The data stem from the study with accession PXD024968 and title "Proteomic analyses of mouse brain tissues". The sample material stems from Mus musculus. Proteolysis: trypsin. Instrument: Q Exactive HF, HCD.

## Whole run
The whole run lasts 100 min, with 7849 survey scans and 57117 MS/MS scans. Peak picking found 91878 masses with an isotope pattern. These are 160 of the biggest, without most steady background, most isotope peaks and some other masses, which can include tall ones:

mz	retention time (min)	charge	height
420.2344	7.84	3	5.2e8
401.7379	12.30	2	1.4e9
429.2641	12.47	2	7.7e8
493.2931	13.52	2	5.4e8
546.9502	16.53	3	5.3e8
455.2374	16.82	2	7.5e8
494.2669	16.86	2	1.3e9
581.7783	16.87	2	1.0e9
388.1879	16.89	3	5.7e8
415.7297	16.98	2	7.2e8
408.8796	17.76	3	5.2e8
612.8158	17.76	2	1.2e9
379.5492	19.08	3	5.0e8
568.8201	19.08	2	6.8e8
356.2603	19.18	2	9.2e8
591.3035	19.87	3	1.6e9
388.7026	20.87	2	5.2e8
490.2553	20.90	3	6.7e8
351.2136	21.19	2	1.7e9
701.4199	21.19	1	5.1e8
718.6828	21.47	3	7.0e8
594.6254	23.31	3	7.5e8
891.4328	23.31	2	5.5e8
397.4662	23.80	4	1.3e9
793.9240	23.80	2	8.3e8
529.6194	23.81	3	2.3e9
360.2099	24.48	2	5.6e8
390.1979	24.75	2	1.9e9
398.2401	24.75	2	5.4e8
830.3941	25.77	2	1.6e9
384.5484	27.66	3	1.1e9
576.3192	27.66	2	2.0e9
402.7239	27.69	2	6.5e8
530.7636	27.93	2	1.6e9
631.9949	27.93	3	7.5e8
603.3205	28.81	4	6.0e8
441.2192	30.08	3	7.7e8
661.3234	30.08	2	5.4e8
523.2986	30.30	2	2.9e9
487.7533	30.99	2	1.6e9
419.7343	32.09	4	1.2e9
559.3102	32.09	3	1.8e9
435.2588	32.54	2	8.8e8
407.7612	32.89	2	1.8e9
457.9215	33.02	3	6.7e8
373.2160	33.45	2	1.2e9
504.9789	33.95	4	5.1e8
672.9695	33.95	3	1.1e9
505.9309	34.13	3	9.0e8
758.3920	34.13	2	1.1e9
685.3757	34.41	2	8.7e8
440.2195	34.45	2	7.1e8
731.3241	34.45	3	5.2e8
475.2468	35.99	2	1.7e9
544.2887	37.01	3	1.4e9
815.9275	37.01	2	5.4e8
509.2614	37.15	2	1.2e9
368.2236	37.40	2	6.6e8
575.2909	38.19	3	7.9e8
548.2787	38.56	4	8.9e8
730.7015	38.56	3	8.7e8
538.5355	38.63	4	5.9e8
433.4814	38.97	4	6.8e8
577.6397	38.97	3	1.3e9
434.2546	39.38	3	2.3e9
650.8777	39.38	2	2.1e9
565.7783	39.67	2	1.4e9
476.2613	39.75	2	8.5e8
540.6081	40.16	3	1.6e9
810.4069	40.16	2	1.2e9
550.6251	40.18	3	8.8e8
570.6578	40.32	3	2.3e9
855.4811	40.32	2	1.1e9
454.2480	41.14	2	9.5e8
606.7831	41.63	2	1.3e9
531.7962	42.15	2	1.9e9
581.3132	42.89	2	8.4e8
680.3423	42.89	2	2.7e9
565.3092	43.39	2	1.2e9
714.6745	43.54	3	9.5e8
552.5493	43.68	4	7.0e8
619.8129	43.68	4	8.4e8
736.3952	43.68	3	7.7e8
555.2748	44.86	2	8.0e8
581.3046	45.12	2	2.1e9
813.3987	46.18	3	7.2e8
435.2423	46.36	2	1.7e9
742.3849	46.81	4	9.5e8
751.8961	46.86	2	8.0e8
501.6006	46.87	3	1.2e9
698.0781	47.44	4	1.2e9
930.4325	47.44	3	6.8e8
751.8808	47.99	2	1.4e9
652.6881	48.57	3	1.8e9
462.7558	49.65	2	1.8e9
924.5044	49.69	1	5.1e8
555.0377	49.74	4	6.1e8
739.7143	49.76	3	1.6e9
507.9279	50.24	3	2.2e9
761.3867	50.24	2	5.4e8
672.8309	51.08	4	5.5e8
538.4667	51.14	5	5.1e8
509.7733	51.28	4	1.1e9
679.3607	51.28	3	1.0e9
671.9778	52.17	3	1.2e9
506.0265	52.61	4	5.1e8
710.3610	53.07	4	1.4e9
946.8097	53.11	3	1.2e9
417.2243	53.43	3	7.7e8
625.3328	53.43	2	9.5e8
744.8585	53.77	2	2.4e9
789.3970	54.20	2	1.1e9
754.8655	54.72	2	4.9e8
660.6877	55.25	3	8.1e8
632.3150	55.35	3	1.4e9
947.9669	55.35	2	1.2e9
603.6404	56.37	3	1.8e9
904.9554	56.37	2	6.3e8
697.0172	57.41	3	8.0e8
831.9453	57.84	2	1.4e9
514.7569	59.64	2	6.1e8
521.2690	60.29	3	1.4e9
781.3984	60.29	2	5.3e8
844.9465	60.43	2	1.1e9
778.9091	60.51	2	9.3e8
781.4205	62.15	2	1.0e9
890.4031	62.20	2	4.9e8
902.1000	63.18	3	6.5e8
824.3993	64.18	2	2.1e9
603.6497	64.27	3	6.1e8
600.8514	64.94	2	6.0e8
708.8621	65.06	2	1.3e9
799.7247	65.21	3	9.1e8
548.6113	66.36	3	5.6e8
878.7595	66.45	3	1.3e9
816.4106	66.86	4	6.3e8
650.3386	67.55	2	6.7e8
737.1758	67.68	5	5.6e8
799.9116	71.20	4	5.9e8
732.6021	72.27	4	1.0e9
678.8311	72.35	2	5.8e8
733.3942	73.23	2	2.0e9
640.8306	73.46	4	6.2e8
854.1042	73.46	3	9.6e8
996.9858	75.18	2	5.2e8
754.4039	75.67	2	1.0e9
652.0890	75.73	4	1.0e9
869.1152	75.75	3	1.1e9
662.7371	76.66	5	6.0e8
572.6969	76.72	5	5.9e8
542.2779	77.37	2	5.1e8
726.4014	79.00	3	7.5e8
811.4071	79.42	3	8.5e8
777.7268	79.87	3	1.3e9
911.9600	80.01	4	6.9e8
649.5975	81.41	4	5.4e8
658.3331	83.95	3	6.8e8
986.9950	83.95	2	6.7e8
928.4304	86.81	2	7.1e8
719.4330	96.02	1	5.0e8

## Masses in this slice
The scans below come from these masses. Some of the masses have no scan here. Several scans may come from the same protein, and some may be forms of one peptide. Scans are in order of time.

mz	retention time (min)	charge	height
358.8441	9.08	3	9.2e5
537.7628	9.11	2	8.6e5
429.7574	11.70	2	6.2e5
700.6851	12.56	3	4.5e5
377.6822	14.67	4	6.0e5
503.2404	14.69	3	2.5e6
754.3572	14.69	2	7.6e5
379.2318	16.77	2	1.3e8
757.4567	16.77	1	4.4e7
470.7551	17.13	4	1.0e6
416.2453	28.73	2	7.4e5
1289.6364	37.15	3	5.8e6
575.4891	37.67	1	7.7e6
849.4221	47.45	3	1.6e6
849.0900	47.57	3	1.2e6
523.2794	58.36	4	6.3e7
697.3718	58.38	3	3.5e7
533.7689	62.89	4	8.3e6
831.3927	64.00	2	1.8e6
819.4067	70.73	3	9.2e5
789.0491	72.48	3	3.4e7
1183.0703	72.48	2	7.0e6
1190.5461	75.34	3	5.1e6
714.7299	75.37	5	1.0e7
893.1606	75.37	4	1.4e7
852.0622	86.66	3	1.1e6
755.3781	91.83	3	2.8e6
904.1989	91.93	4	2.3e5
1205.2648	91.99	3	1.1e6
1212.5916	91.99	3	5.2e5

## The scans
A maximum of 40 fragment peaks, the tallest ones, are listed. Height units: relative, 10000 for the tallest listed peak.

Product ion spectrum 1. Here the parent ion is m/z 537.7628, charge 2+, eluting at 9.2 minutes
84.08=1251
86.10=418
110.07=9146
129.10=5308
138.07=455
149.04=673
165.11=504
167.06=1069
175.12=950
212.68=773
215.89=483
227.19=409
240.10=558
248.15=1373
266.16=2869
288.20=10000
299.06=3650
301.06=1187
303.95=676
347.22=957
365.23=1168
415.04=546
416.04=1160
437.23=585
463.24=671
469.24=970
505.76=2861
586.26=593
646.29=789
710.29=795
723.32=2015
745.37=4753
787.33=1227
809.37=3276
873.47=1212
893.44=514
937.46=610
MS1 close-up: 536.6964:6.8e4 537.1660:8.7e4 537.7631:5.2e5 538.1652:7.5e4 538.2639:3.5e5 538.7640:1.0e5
Top hit: HKVC[+57.0215]M[+15.9949]DLR
Confidence in the match: very strong
Protein: Troponin I, fast skeletal muscle (Tnni2, P13412)
Fragment matches: 84.08 immonium K-NH3, 86.10 immonium L/I, 110.07 immonium H, 175.12 y1, 248.15 b2-H2O, 266.16 b2, 288.20 y2, 347.22 b3-H2O, 365.23 b3, 437.23 y7-CH4SO^2, 469.24 y7^2, 505.76 parent-CH4SO^2, 710.29 y5, 723.32 b6-CH4SO, 745.37 y6-CH4SO, 787.33 b6, 809.37 y6, 873.47 y7-CH4SO, 937.46 y7

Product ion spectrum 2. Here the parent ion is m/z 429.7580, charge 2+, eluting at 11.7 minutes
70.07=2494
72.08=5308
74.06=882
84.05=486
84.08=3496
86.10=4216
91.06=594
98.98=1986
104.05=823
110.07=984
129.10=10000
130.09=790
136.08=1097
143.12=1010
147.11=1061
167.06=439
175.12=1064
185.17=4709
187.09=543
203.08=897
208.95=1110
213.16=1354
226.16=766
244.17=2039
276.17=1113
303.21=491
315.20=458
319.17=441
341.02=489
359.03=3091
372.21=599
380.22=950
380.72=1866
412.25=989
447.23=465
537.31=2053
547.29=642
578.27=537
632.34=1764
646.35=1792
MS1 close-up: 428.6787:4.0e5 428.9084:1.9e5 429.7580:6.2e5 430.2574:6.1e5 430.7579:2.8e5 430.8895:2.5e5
Top hit: VLVDREK
Confidence in the match: very strong
Protein: Leucine-rich PPR motif-containing protein, mitochondrial (Lrpprc, Q6PB66)
Fragment matches: 72.08 immonium V, 84.05 immonium E-H2O, 84.08 immonium K-NH3, 86.10 immonium L/I, 129.10 y1-H2O, 130.09 y1-NH3, 147.11 y1, 185.17 a2, 213.16 b2, 380.22 y6^2, 547.29 y4, 646.35 y5

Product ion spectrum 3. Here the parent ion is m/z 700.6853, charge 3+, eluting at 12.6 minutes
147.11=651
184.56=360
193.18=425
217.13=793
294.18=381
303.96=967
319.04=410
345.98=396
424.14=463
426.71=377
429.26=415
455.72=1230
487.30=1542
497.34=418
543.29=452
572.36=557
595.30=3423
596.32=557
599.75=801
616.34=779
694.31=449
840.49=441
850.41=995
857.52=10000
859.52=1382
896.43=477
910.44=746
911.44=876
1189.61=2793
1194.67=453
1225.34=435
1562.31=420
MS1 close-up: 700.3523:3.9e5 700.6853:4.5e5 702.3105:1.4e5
Top hit: unknown

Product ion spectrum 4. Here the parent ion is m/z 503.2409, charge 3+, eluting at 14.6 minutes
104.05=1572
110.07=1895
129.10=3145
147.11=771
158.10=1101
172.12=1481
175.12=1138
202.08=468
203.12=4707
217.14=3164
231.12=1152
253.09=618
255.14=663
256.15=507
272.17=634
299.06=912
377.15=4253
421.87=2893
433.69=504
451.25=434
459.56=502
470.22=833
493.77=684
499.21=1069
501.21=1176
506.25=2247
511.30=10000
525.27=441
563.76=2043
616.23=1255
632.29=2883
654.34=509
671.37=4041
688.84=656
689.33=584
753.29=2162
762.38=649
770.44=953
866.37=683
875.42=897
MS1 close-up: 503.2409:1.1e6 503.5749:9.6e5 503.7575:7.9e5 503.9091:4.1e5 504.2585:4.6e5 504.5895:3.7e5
Top hit: MLHDNRDDPAAPR
Confidence in the match: very strong
Protein: PDZ and LIM domain protein 3 (Pdlim3, A0A1B0GSX6)
Fragment matches: 104.05 immonium M, 110.07 immonium H, 175.12 y1, 217.14 a2, 253.09 internal-HD, 255.14 y2-NH3, 256.15 y5^2, 272.17 y2, 421.87 y11^3, 459.56 y12^3, 499.21 b8^2, 501.21 internal-DNRD, 506.25 y9^2, 511.30 y5, 563.76 y10^2, 632.29 y11^2, 688.84 y12^2

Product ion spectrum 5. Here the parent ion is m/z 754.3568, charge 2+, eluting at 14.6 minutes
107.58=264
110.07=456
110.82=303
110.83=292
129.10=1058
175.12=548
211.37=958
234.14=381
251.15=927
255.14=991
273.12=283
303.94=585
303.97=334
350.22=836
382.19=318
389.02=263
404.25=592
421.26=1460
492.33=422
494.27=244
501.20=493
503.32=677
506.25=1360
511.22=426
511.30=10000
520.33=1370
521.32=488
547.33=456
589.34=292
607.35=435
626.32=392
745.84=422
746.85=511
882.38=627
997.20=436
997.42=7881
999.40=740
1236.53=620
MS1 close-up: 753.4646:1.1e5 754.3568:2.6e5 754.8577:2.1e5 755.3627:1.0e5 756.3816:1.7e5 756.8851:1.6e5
The same neutral mass as scan 4, at another charge and at about the same time. Shared peaks include scan 4's y1, y5 and y9^2.
Top hit: MLHDNRDDPAAPR
Confidence in the match: very strong
Protein: PDZ and LIM domain protein 3 (Pdlim3, A0A1B0GSX6)
Fragment matches: 110.07 immonium H, 175.12 y1, 251.15 internal-LH, 255.14 y2-NH3, 382.19 b3, 494.27 y5-NH3, 501.20 internal-DNRD, 506.25 y9^2, 511.30 y5, 626.32 y6, 745.84 parent-NH3^2, 882.38 b7, 997.42 b8, 1236.53 b11

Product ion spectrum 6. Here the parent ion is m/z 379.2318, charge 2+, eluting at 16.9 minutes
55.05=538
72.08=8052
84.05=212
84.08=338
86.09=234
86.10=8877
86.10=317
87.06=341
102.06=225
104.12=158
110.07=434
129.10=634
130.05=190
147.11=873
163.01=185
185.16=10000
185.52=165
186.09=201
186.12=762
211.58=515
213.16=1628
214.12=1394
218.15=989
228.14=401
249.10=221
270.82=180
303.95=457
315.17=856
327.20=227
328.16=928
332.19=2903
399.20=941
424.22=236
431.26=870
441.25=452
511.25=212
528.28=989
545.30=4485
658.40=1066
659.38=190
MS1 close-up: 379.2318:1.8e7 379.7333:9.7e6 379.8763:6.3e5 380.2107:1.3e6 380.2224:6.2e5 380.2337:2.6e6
Top hit: VINVNAK
Confidence in the match: very strong
Protein: Calsequestrin-1 (Casq1, O09165)
Fragment matches: 72.08 immonium V, 84.08 immonium K-NH3, 86.10 immonium L/I, 87.06 immonium N, 129.10 y1-H2O, 147.11 y1, 185.16 a2, 186.09 internal-NA, 186.12 internal-NV-CO, 213.16 b2, 214.12 internal-NV, 218.15 y2, 228.14 internal-IN, 315.17 y3-NH3, 327.20 b3, 328.16 internal-NVN, 332.19 y3, 399.20 internal-NVNA, 431.26 y4, 441.25 internal-INVN, 528.28 y5-NH3, 545.30 y5, 658.40 y6

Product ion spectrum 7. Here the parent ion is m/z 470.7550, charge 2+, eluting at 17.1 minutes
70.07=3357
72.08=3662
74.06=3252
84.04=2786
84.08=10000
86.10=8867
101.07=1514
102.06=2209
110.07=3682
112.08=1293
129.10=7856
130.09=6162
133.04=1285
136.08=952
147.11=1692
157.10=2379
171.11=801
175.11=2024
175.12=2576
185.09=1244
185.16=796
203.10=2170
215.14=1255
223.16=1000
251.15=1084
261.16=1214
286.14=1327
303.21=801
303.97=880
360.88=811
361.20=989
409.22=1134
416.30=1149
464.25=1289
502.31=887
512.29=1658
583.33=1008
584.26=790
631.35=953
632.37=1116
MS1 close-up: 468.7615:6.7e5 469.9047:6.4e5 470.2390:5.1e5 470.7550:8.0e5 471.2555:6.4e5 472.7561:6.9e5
Top hit: not identified

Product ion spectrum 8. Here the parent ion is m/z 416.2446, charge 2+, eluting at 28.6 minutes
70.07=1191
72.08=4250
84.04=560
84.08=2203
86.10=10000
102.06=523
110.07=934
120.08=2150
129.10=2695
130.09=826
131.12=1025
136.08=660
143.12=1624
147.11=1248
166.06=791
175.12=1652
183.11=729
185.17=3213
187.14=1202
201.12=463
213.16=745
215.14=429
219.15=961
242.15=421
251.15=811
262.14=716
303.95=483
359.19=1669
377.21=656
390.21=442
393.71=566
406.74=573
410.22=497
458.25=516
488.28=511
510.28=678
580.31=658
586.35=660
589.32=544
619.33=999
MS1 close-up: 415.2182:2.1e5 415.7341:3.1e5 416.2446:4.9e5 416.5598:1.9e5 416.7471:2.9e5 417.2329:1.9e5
Top hit: LVELTEK
Confidence in the match: moderate
Protein: Leucine-rich PPR motif-containing protein, mitochondrial (Lrpprc, Q6PB66), if the peptide is right
Fragment matches: 72.08 immonium V, 84.04 immonium E-H2O, 84.08 immonium K-NH3, 86.10 immonium L/I, 102.06 immonium E, 129.10 y1-H2O, 130.09 y1-NH3, 147.11 y1, 185.17 a2, 187.14 internal-LT-CO, 213.16 b2, 215.14 internal-LT, 359.19 y3-H2O, 377.21 y3, 619.33 y5

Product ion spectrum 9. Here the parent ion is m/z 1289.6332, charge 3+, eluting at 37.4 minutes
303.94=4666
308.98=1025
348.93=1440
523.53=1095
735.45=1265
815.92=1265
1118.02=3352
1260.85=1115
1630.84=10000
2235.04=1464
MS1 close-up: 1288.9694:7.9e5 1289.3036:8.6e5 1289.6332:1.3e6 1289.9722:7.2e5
Top hit: not identified

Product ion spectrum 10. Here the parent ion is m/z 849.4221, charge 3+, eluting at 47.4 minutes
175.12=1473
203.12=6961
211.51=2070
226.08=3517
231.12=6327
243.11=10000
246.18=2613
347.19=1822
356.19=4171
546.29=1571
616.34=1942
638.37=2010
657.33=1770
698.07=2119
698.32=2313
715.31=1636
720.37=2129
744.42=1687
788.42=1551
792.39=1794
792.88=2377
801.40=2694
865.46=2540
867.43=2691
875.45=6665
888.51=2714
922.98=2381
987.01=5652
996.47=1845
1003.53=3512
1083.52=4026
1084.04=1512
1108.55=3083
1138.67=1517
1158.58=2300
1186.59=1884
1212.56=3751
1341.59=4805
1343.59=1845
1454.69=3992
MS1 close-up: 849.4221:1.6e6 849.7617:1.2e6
Top hit: MVVN[+0.9840]EGADGGQSVYHIHLHVLGGR
Confidence in the match: weak
Could also be: MVVNEGADGGQSVYHIHLHVLGGR selected as M+1, very weak
The 1 Da shift has two readings: isotope or deamidation.
Protein: Adenosine 5'-monophosphoramidase HINT1 (Hint1, P70349), if the peptide is right
Fragment matches, taking the likeliest candidate: 175.12 y1, 203.12 a2, 231.12 b2, 243.11 internal-GGQ, 638.37 y6, 744.42 y13^2, 865.46 y16^2, 888.51 y8, 922.98 y17^2, 987.01 y19^2, 1138.67 y10, 1158.58 y22^2, 1186.59 b23^2

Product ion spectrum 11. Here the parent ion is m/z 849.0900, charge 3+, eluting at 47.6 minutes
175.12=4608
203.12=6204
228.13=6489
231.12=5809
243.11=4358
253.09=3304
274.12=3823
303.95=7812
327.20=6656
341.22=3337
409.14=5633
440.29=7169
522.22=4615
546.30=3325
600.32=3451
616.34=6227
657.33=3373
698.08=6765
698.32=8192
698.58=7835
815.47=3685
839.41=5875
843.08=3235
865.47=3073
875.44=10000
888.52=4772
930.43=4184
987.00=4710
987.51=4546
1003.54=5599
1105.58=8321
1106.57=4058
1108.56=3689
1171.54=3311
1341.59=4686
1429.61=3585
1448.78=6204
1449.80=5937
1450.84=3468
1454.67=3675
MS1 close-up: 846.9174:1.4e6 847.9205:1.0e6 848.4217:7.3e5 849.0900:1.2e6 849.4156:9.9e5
Top hit: MVVNEGADGGQSVYHIHLHVLGGR
Confidence in the match: strong
Protein: Adenosine 5'-monophosphoramidase HINT1 (Hint1, P70349)
Fragment matches: 175.12 y1, 203.12 a2, 231.12 b2, 843.08 parent-H2O^3, 865.47 y16^2, 888.52 y8, 987.00 y19^2, 1108.56 y21^2

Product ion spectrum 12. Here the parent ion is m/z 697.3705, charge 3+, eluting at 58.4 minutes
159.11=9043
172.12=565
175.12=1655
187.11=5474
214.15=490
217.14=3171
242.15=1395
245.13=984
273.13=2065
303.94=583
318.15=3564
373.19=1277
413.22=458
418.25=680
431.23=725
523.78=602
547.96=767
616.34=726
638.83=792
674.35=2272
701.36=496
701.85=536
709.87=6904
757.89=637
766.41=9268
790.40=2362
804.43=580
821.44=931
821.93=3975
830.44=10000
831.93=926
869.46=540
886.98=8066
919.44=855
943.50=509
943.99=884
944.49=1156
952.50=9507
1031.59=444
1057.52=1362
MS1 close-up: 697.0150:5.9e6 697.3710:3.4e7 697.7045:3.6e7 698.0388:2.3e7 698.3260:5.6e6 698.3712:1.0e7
Top hit: SVMLQIAATELEKEESRR
Confidence in the match: very strong
Protein: Troponin I, fast skeletal muscle (Tnni2, P13412)
Fragment matches: 159.11 a2, 175.12 y1, 187.11 b2, 214.15 internal-LQ-CO, 217.14 internal-ML-CO, 242.15 internal-LQ, 245.13 internal-ML, 318.15 b3, 373.19 internal-MLQ, 413.22 b4-H2O, 418.25 y3, 431.23 b4, 523.78 y8^2, 638.83 y10^2, 674.35 y11^2, 701.36 y12-NH3^2, 709.87 y12^2, 757.89 y13-NH3^2, 766.41 y13^2, 804.43 y6, 821.93 y14-NH3^2, 830.44 y14^2, 886.98 y15^2, 943.50 y16-H2O^2, 943.99 y16-NH3^2, 944.49 y16-NH3^2+i, 952.50 y16^2

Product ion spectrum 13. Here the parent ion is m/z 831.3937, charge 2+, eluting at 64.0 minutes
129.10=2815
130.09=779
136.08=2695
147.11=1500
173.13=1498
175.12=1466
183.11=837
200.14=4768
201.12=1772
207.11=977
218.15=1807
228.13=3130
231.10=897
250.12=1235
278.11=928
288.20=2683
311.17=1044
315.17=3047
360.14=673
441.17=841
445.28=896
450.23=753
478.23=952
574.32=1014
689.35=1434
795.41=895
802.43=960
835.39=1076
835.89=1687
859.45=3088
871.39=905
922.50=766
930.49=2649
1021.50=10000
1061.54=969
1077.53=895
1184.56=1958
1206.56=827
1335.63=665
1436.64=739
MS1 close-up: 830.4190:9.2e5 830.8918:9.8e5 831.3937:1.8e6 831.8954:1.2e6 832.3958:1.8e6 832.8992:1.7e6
Top hit: SINYYPESASFDLR
Confidence in the match: very strong
Protein: Protein ATP1B4 (Atp1b4, Q99ME6)
Fragment matches: 136.08 immonium Y, 173.13 a2, 175.12 y1, 183.11 b2-H2O, 200.14 internal-IN-CO, 201.12 b2, 228.13 internal-IN, 250.12 internal-NY-CO, 278.11 internal-NY, 288.20 y2, 315.17 b3, 450.23 a4, 478.23 b4, 795.41 y7, 1021.50 y9, 1184.56 y10

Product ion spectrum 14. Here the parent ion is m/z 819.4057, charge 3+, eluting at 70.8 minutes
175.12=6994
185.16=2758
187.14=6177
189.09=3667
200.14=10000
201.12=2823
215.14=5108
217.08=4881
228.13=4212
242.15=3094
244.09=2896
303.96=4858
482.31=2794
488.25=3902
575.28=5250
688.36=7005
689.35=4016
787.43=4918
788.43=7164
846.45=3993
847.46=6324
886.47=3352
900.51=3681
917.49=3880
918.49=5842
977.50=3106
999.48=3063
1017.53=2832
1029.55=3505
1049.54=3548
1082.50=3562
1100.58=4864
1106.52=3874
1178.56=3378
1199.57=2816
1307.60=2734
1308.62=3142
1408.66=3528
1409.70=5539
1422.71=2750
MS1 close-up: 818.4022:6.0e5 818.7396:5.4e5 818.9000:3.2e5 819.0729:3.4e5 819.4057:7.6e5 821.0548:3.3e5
Top hit: no reliable match

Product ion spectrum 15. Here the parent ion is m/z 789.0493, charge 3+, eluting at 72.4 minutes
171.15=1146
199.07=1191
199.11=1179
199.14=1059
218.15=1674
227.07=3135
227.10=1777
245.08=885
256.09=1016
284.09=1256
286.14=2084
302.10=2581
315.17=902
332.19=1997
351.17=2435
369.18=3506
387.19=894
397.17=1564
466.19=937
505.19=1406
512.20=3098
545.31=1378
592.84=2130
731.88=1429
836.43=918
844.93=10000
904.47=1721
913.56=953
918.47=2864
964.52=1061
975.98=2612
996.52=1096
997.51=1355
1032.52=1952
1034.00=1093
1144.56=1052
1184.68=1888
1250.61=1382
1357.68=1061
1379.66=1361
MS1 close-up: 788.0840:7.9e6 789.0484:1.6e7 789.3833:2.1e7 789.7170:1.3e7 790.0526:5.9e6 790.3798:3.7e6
Compared with scan 6, the neutral mass is about 1607.68 Da heavier. Shared peaks include scan 6's y2, y3 and y5.
Top hit: EDGLDFPEYDGVDRVINVNAK
Confidence in the match: very strong
Protein: Calsequestrin-1 (Casq1, O09165)
Fragment matches: 199.11 internal-PE-CO, 218.15 y2, 227.07 b2-H2O, 227.10 internal-PE, 245.08 b2, 284.09 b3-H2O, 286.14 internal-DGL, 302.10 b3, 315.17 y3-NH3, 332.19 y3, 397.17 b4-H2O, 505.19 internal-PEYD, 512.20 b5-H2O, 545.31 y5, 592.84 y11^2, 731.88 y13^2, 836.43 y15-NH3^2, 844.93 y15^2, 913.56 y8, 918.47 y16^2, 975.98 y17^2, 1032.52 y18^2, 1184.68 y11

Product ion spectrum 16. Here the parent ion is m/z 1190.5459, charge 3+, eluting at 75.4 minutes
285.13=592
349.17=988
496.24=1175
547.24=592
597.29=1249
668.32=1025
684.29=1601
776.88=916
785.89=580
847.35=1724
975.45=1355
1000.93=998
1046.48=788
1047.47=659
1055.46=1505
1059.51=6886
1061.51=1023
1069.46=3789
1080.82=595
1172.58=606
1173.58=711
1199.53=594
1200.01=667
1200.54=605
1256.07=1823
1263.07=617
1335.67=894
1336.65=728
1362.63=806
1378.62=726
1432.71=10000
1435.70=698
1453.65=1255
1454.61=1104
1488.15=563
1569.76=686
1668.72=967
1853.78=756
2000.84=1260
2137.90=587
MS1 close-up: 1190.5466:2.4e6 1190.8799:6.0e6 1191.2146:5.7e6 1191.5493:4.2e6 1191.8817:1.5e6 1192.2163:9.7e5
Top hit: SKDSEHYKAYEDAAEEFHPYIPFFATFDSK
Confidence in the match: very strong
Protein: Calsequestrin-1 (Casq1, O09165)
Fragment matches: 285.13 internal-FH, 349.17 y3, 496.24 y4, 547.24 b5, 597.29 y5, 668.32 y6, 684.29 b6, 776.88 y13-NH3^2, 847.35 b7, 975.45 b8, 1000.93 b17^2, 1046.48 b9, 1059.51 y9, 1069.46 b18^2, 1172.58 y10, 1173.58 y10+i, 1199.53 b20^2, 1256.07 b21^2, 1335.67 y11, 1432.71 y12, 1453.65 b12, 1569.76 y13, 1668.72 b28^2, 1853.78 b16, 2000.84 b17, 2137.90 b18

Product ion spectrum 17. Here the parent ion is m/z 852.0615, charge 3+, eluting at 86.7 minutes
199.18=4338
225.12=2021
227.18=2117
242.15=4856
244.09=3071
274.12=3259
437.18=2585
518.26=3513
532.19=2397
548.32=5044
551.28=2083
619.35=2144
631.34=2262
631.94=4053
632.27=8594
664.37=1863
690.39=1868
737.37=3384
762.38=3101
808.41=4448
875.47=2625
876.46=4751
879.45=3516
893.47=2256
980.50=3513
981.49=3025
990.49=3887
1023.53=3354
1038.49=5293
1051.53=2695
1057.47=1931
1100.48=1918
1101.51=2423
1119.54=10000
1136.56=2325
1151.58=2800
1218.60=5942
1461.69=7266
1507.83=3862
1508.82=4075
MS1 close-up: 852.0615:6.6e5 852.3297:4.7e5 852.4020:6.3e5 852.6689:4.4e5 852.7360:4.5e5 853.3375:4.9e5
Top hit: ILQSSSEVGYDAMLGDFVNMVEK with a sodium ion in place of a proton (+21.982 Da) (unlocalised)
Confidence in the match: weak
Protein: 60 kDa heat shock protein, mitochondrial (Hspd1, P63038), if the peptide is right
Fragment matches: 199.18 a2, 227.18 b2, 1038.49 y9, 1100.48 y20^2, 1151.58 y10

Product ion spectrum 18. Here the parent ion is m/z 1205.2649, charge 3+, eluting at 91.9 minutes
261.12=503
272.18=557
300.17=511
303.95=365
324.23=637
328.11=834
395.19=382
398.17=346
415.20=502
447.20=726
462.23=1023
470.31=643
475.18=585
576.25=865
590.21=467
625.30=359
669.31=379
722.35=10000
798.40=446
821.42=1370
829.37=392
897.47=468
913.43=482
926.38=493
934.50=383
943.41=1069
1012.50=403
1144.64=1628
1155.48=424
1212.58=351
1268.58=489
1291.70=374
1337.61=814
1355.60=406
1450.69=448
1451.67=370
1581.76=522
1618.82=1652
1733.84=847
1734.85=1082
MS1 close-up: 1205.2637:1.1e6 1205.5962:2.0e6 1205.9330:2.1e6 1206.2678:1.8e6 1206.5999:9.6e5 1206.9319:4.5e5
Top hit: AVAQDNTENPDLSIIWIDPDDFPLLVPYWEK
Confidence in the match: very strong
Protein: Calsequestrin-1 (Casq1, O09165)
Fragment matches: 261.12 internal-PY, 272.18 internal-IW-CO, 300.17 internal-IW, 324.23 internal-PLL, 328.11 internal-DPD, 415.20 internal-WID, 462.23 y3, 475.18 internal-PDDF, 576.25 internal-PYWE, 625.30 y4, 722.35 y5, 821.42 y6, 829.37 b8, 926.38 b9-NH3, 934.50 y7, 943.41 b9, 1144.64 y9, 1155.48 b11, 1268.58 b12, 1291.70 y10, 1337.61 b13-H2O, 1355.60 b13, 1450.69 b14-H2O, 1451.67 b14-NH3, 1581.76 b15, 1618.82 y13, 1733.84 y14, 1734.85 y14+i

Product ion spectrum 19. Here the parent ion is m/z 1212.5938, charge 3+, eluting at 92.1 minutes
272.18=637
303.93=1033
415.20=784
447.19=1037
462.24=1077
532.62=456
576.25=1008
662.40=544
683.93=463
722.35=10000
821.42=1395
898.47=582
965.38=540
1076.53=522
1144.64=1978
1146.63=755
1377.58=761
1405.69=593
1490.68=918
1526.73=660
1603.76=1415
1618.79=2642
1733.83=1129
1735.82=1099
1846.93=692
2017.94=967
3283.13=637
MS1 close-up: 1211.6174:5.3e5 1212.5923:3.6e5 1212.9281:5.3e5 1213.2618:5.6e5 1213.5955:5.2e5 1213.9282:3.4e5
Top hit: AVAQDNTENPDLSIIWIDPDDFPLLVPYWEK with a sodium ion in place of a proton (+21.982 Da); the site is not settled
Confidence in the match: weak
Protein: Calsequestrin-1 (Casq1, O09165), if the peptide is right
Fragment matches: 415.20 internal-WID, 462.24 y3, 576.25 internal-PYWE, 722.35 y5, 821.42 y6, 965.38 b9, 1144.64 y9, 1377.58 b13, 1490.68 b14, 1603.76 b15, 1618.79 y13, 1733.83 y14, 1846.93 y15, 2017.94 b18

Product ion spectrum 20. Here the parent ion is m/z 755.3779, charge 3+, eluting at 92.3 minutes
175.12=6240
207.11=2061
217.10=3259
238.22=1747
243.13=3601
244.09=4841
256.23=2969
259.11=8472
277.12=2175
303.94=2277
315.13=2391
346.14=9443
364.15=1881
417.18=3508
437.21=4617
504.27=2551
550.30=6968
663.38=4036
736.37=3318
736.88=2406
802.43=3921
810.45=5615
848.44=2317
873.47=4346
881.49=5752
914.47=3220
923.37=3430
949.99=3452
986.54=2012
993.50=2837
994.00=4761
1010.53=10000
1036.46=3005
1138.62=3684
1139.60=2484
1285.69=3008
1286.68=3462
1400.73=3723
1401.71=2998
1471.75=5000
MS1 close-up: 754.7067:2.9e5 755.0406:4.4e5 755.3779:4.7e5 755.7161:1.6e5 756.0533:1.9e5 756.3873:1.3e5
Top hit: QFEM[+15.9949]EELILELAAQVLEDK
Confidence in the match: strong
Protein: Calsequestrin-1 (Casq1, O09165)
Fragment matches: 259.11 b2-NH3, 504.27 y4, 802.43 y7, 873.47 y8, 923.37 b7, 986.54 y9, 1036.46 b8

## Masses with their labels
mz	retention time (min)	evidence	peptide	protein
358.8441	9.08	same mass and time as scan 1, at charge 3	HKVC[+57.0215]M[+15.9949]DLR	Tnni2
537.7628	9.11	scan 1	HKVC[+57.0215]M[+15.9949]DLR	Tnni2
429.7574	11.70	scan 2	VLVDREK	Lrpprc
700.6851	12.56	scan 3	unknown	-
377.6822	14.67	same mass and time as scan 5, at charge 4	MLHDNRDDPAAPR	Pdlim3
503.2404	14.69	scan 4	MLHDNRDDPAAPR	Pdlim3
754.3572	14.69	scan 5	MLHDNRDDPAAPR	Pdlim3
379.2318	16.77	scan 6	VINVNAK	Casq1
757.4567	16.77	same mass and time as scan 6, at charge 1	VINVNAK	Casq1
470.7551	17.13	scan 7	unknown	-
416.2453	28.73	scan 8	LVELTEK (uncertain)	Lrpprc, if the peptide is right
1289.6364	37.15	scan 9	unknown	-
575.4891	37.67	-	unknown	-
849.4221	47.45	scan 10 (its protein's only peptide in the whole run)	MVVN[+0.9840]EGADGGQSVYHIHLHVLGGR (uncertain)	Hint1, if the peptide is right (rests on one peptide)
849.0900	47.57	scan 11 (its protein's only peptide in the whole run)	MVVNEGADGGQSVYHIHLHVLGGR	Hint1 (rests on one peptide)
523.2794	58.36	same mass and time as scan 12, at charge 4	SVMLQIAATELEKEESRR	Tnni2
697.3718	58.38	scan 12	SVMLQIAATELEKEESRR	Tnni2
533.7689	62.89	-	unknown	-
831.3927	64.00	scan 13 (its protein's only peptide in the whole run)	SINYYPESASFDLR	Atp1b4 (rests on one peptide)
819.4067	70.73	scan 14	unknown	-
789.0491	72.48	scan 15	EDGLDFPEYDGVDRVINVNAK	Casq1
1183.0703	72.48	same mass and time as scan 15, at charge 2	EDGLDFPEYDGVDRVINVNAK	Casq1
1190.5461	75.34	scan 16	SKDSEHYKAYEDAAEEFHPYIPFFATFDSK	Casq1
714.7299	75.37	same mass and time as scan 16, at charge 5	SKDSEHYKAYEDAAEEFHPYIPFFATFDSK	Casq1
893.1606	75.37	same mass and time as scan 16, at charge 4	SKDSEHYKAYEDAAEEFHPYIPFFATFDSK	Casq1
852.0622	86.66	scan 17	ILQSSSEVGYDAMLGDFVNMVEK + a sodium ion in place of a proton (+21.982 Da) (site open) (only a guess)	Hspd1, if the peptide is right
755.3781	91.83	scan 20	QFEM[+15.9949]EELILELAAQVLEDK	Casq1
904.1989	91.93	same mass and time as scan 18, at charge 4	AVAQDNTENPDLSIIWIDPDDFPLLVPYWEK	Casq1
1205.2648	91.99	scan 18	AVAQDNTENPDLSIIWIDPDDFPLLVPYWEK	Casq1
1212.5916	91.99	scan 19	AVAQDNTENPDLSIIWIDPDDFPLLVPYWEK with a sodium ion in place of a proton (+21.982 Da) (unlocalised) (only a guess)	Casq1, if the peptide is right

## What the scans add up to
- Scans 1 and 12: 2 peptides of Troponin I, fast skeletal muscle (Tnni2, P13412). These scans cover residues 20-37 and 131-138 of its 182 residues.
- Scans 6, 15, 16, 18 and 20: 5 peptides of Calsequestrin-1 (Casq1, O09165). These scans cover residues 35-55, 84-102, 188-217 and 305-335 of its 405 residues. Scan 19 may belong here too.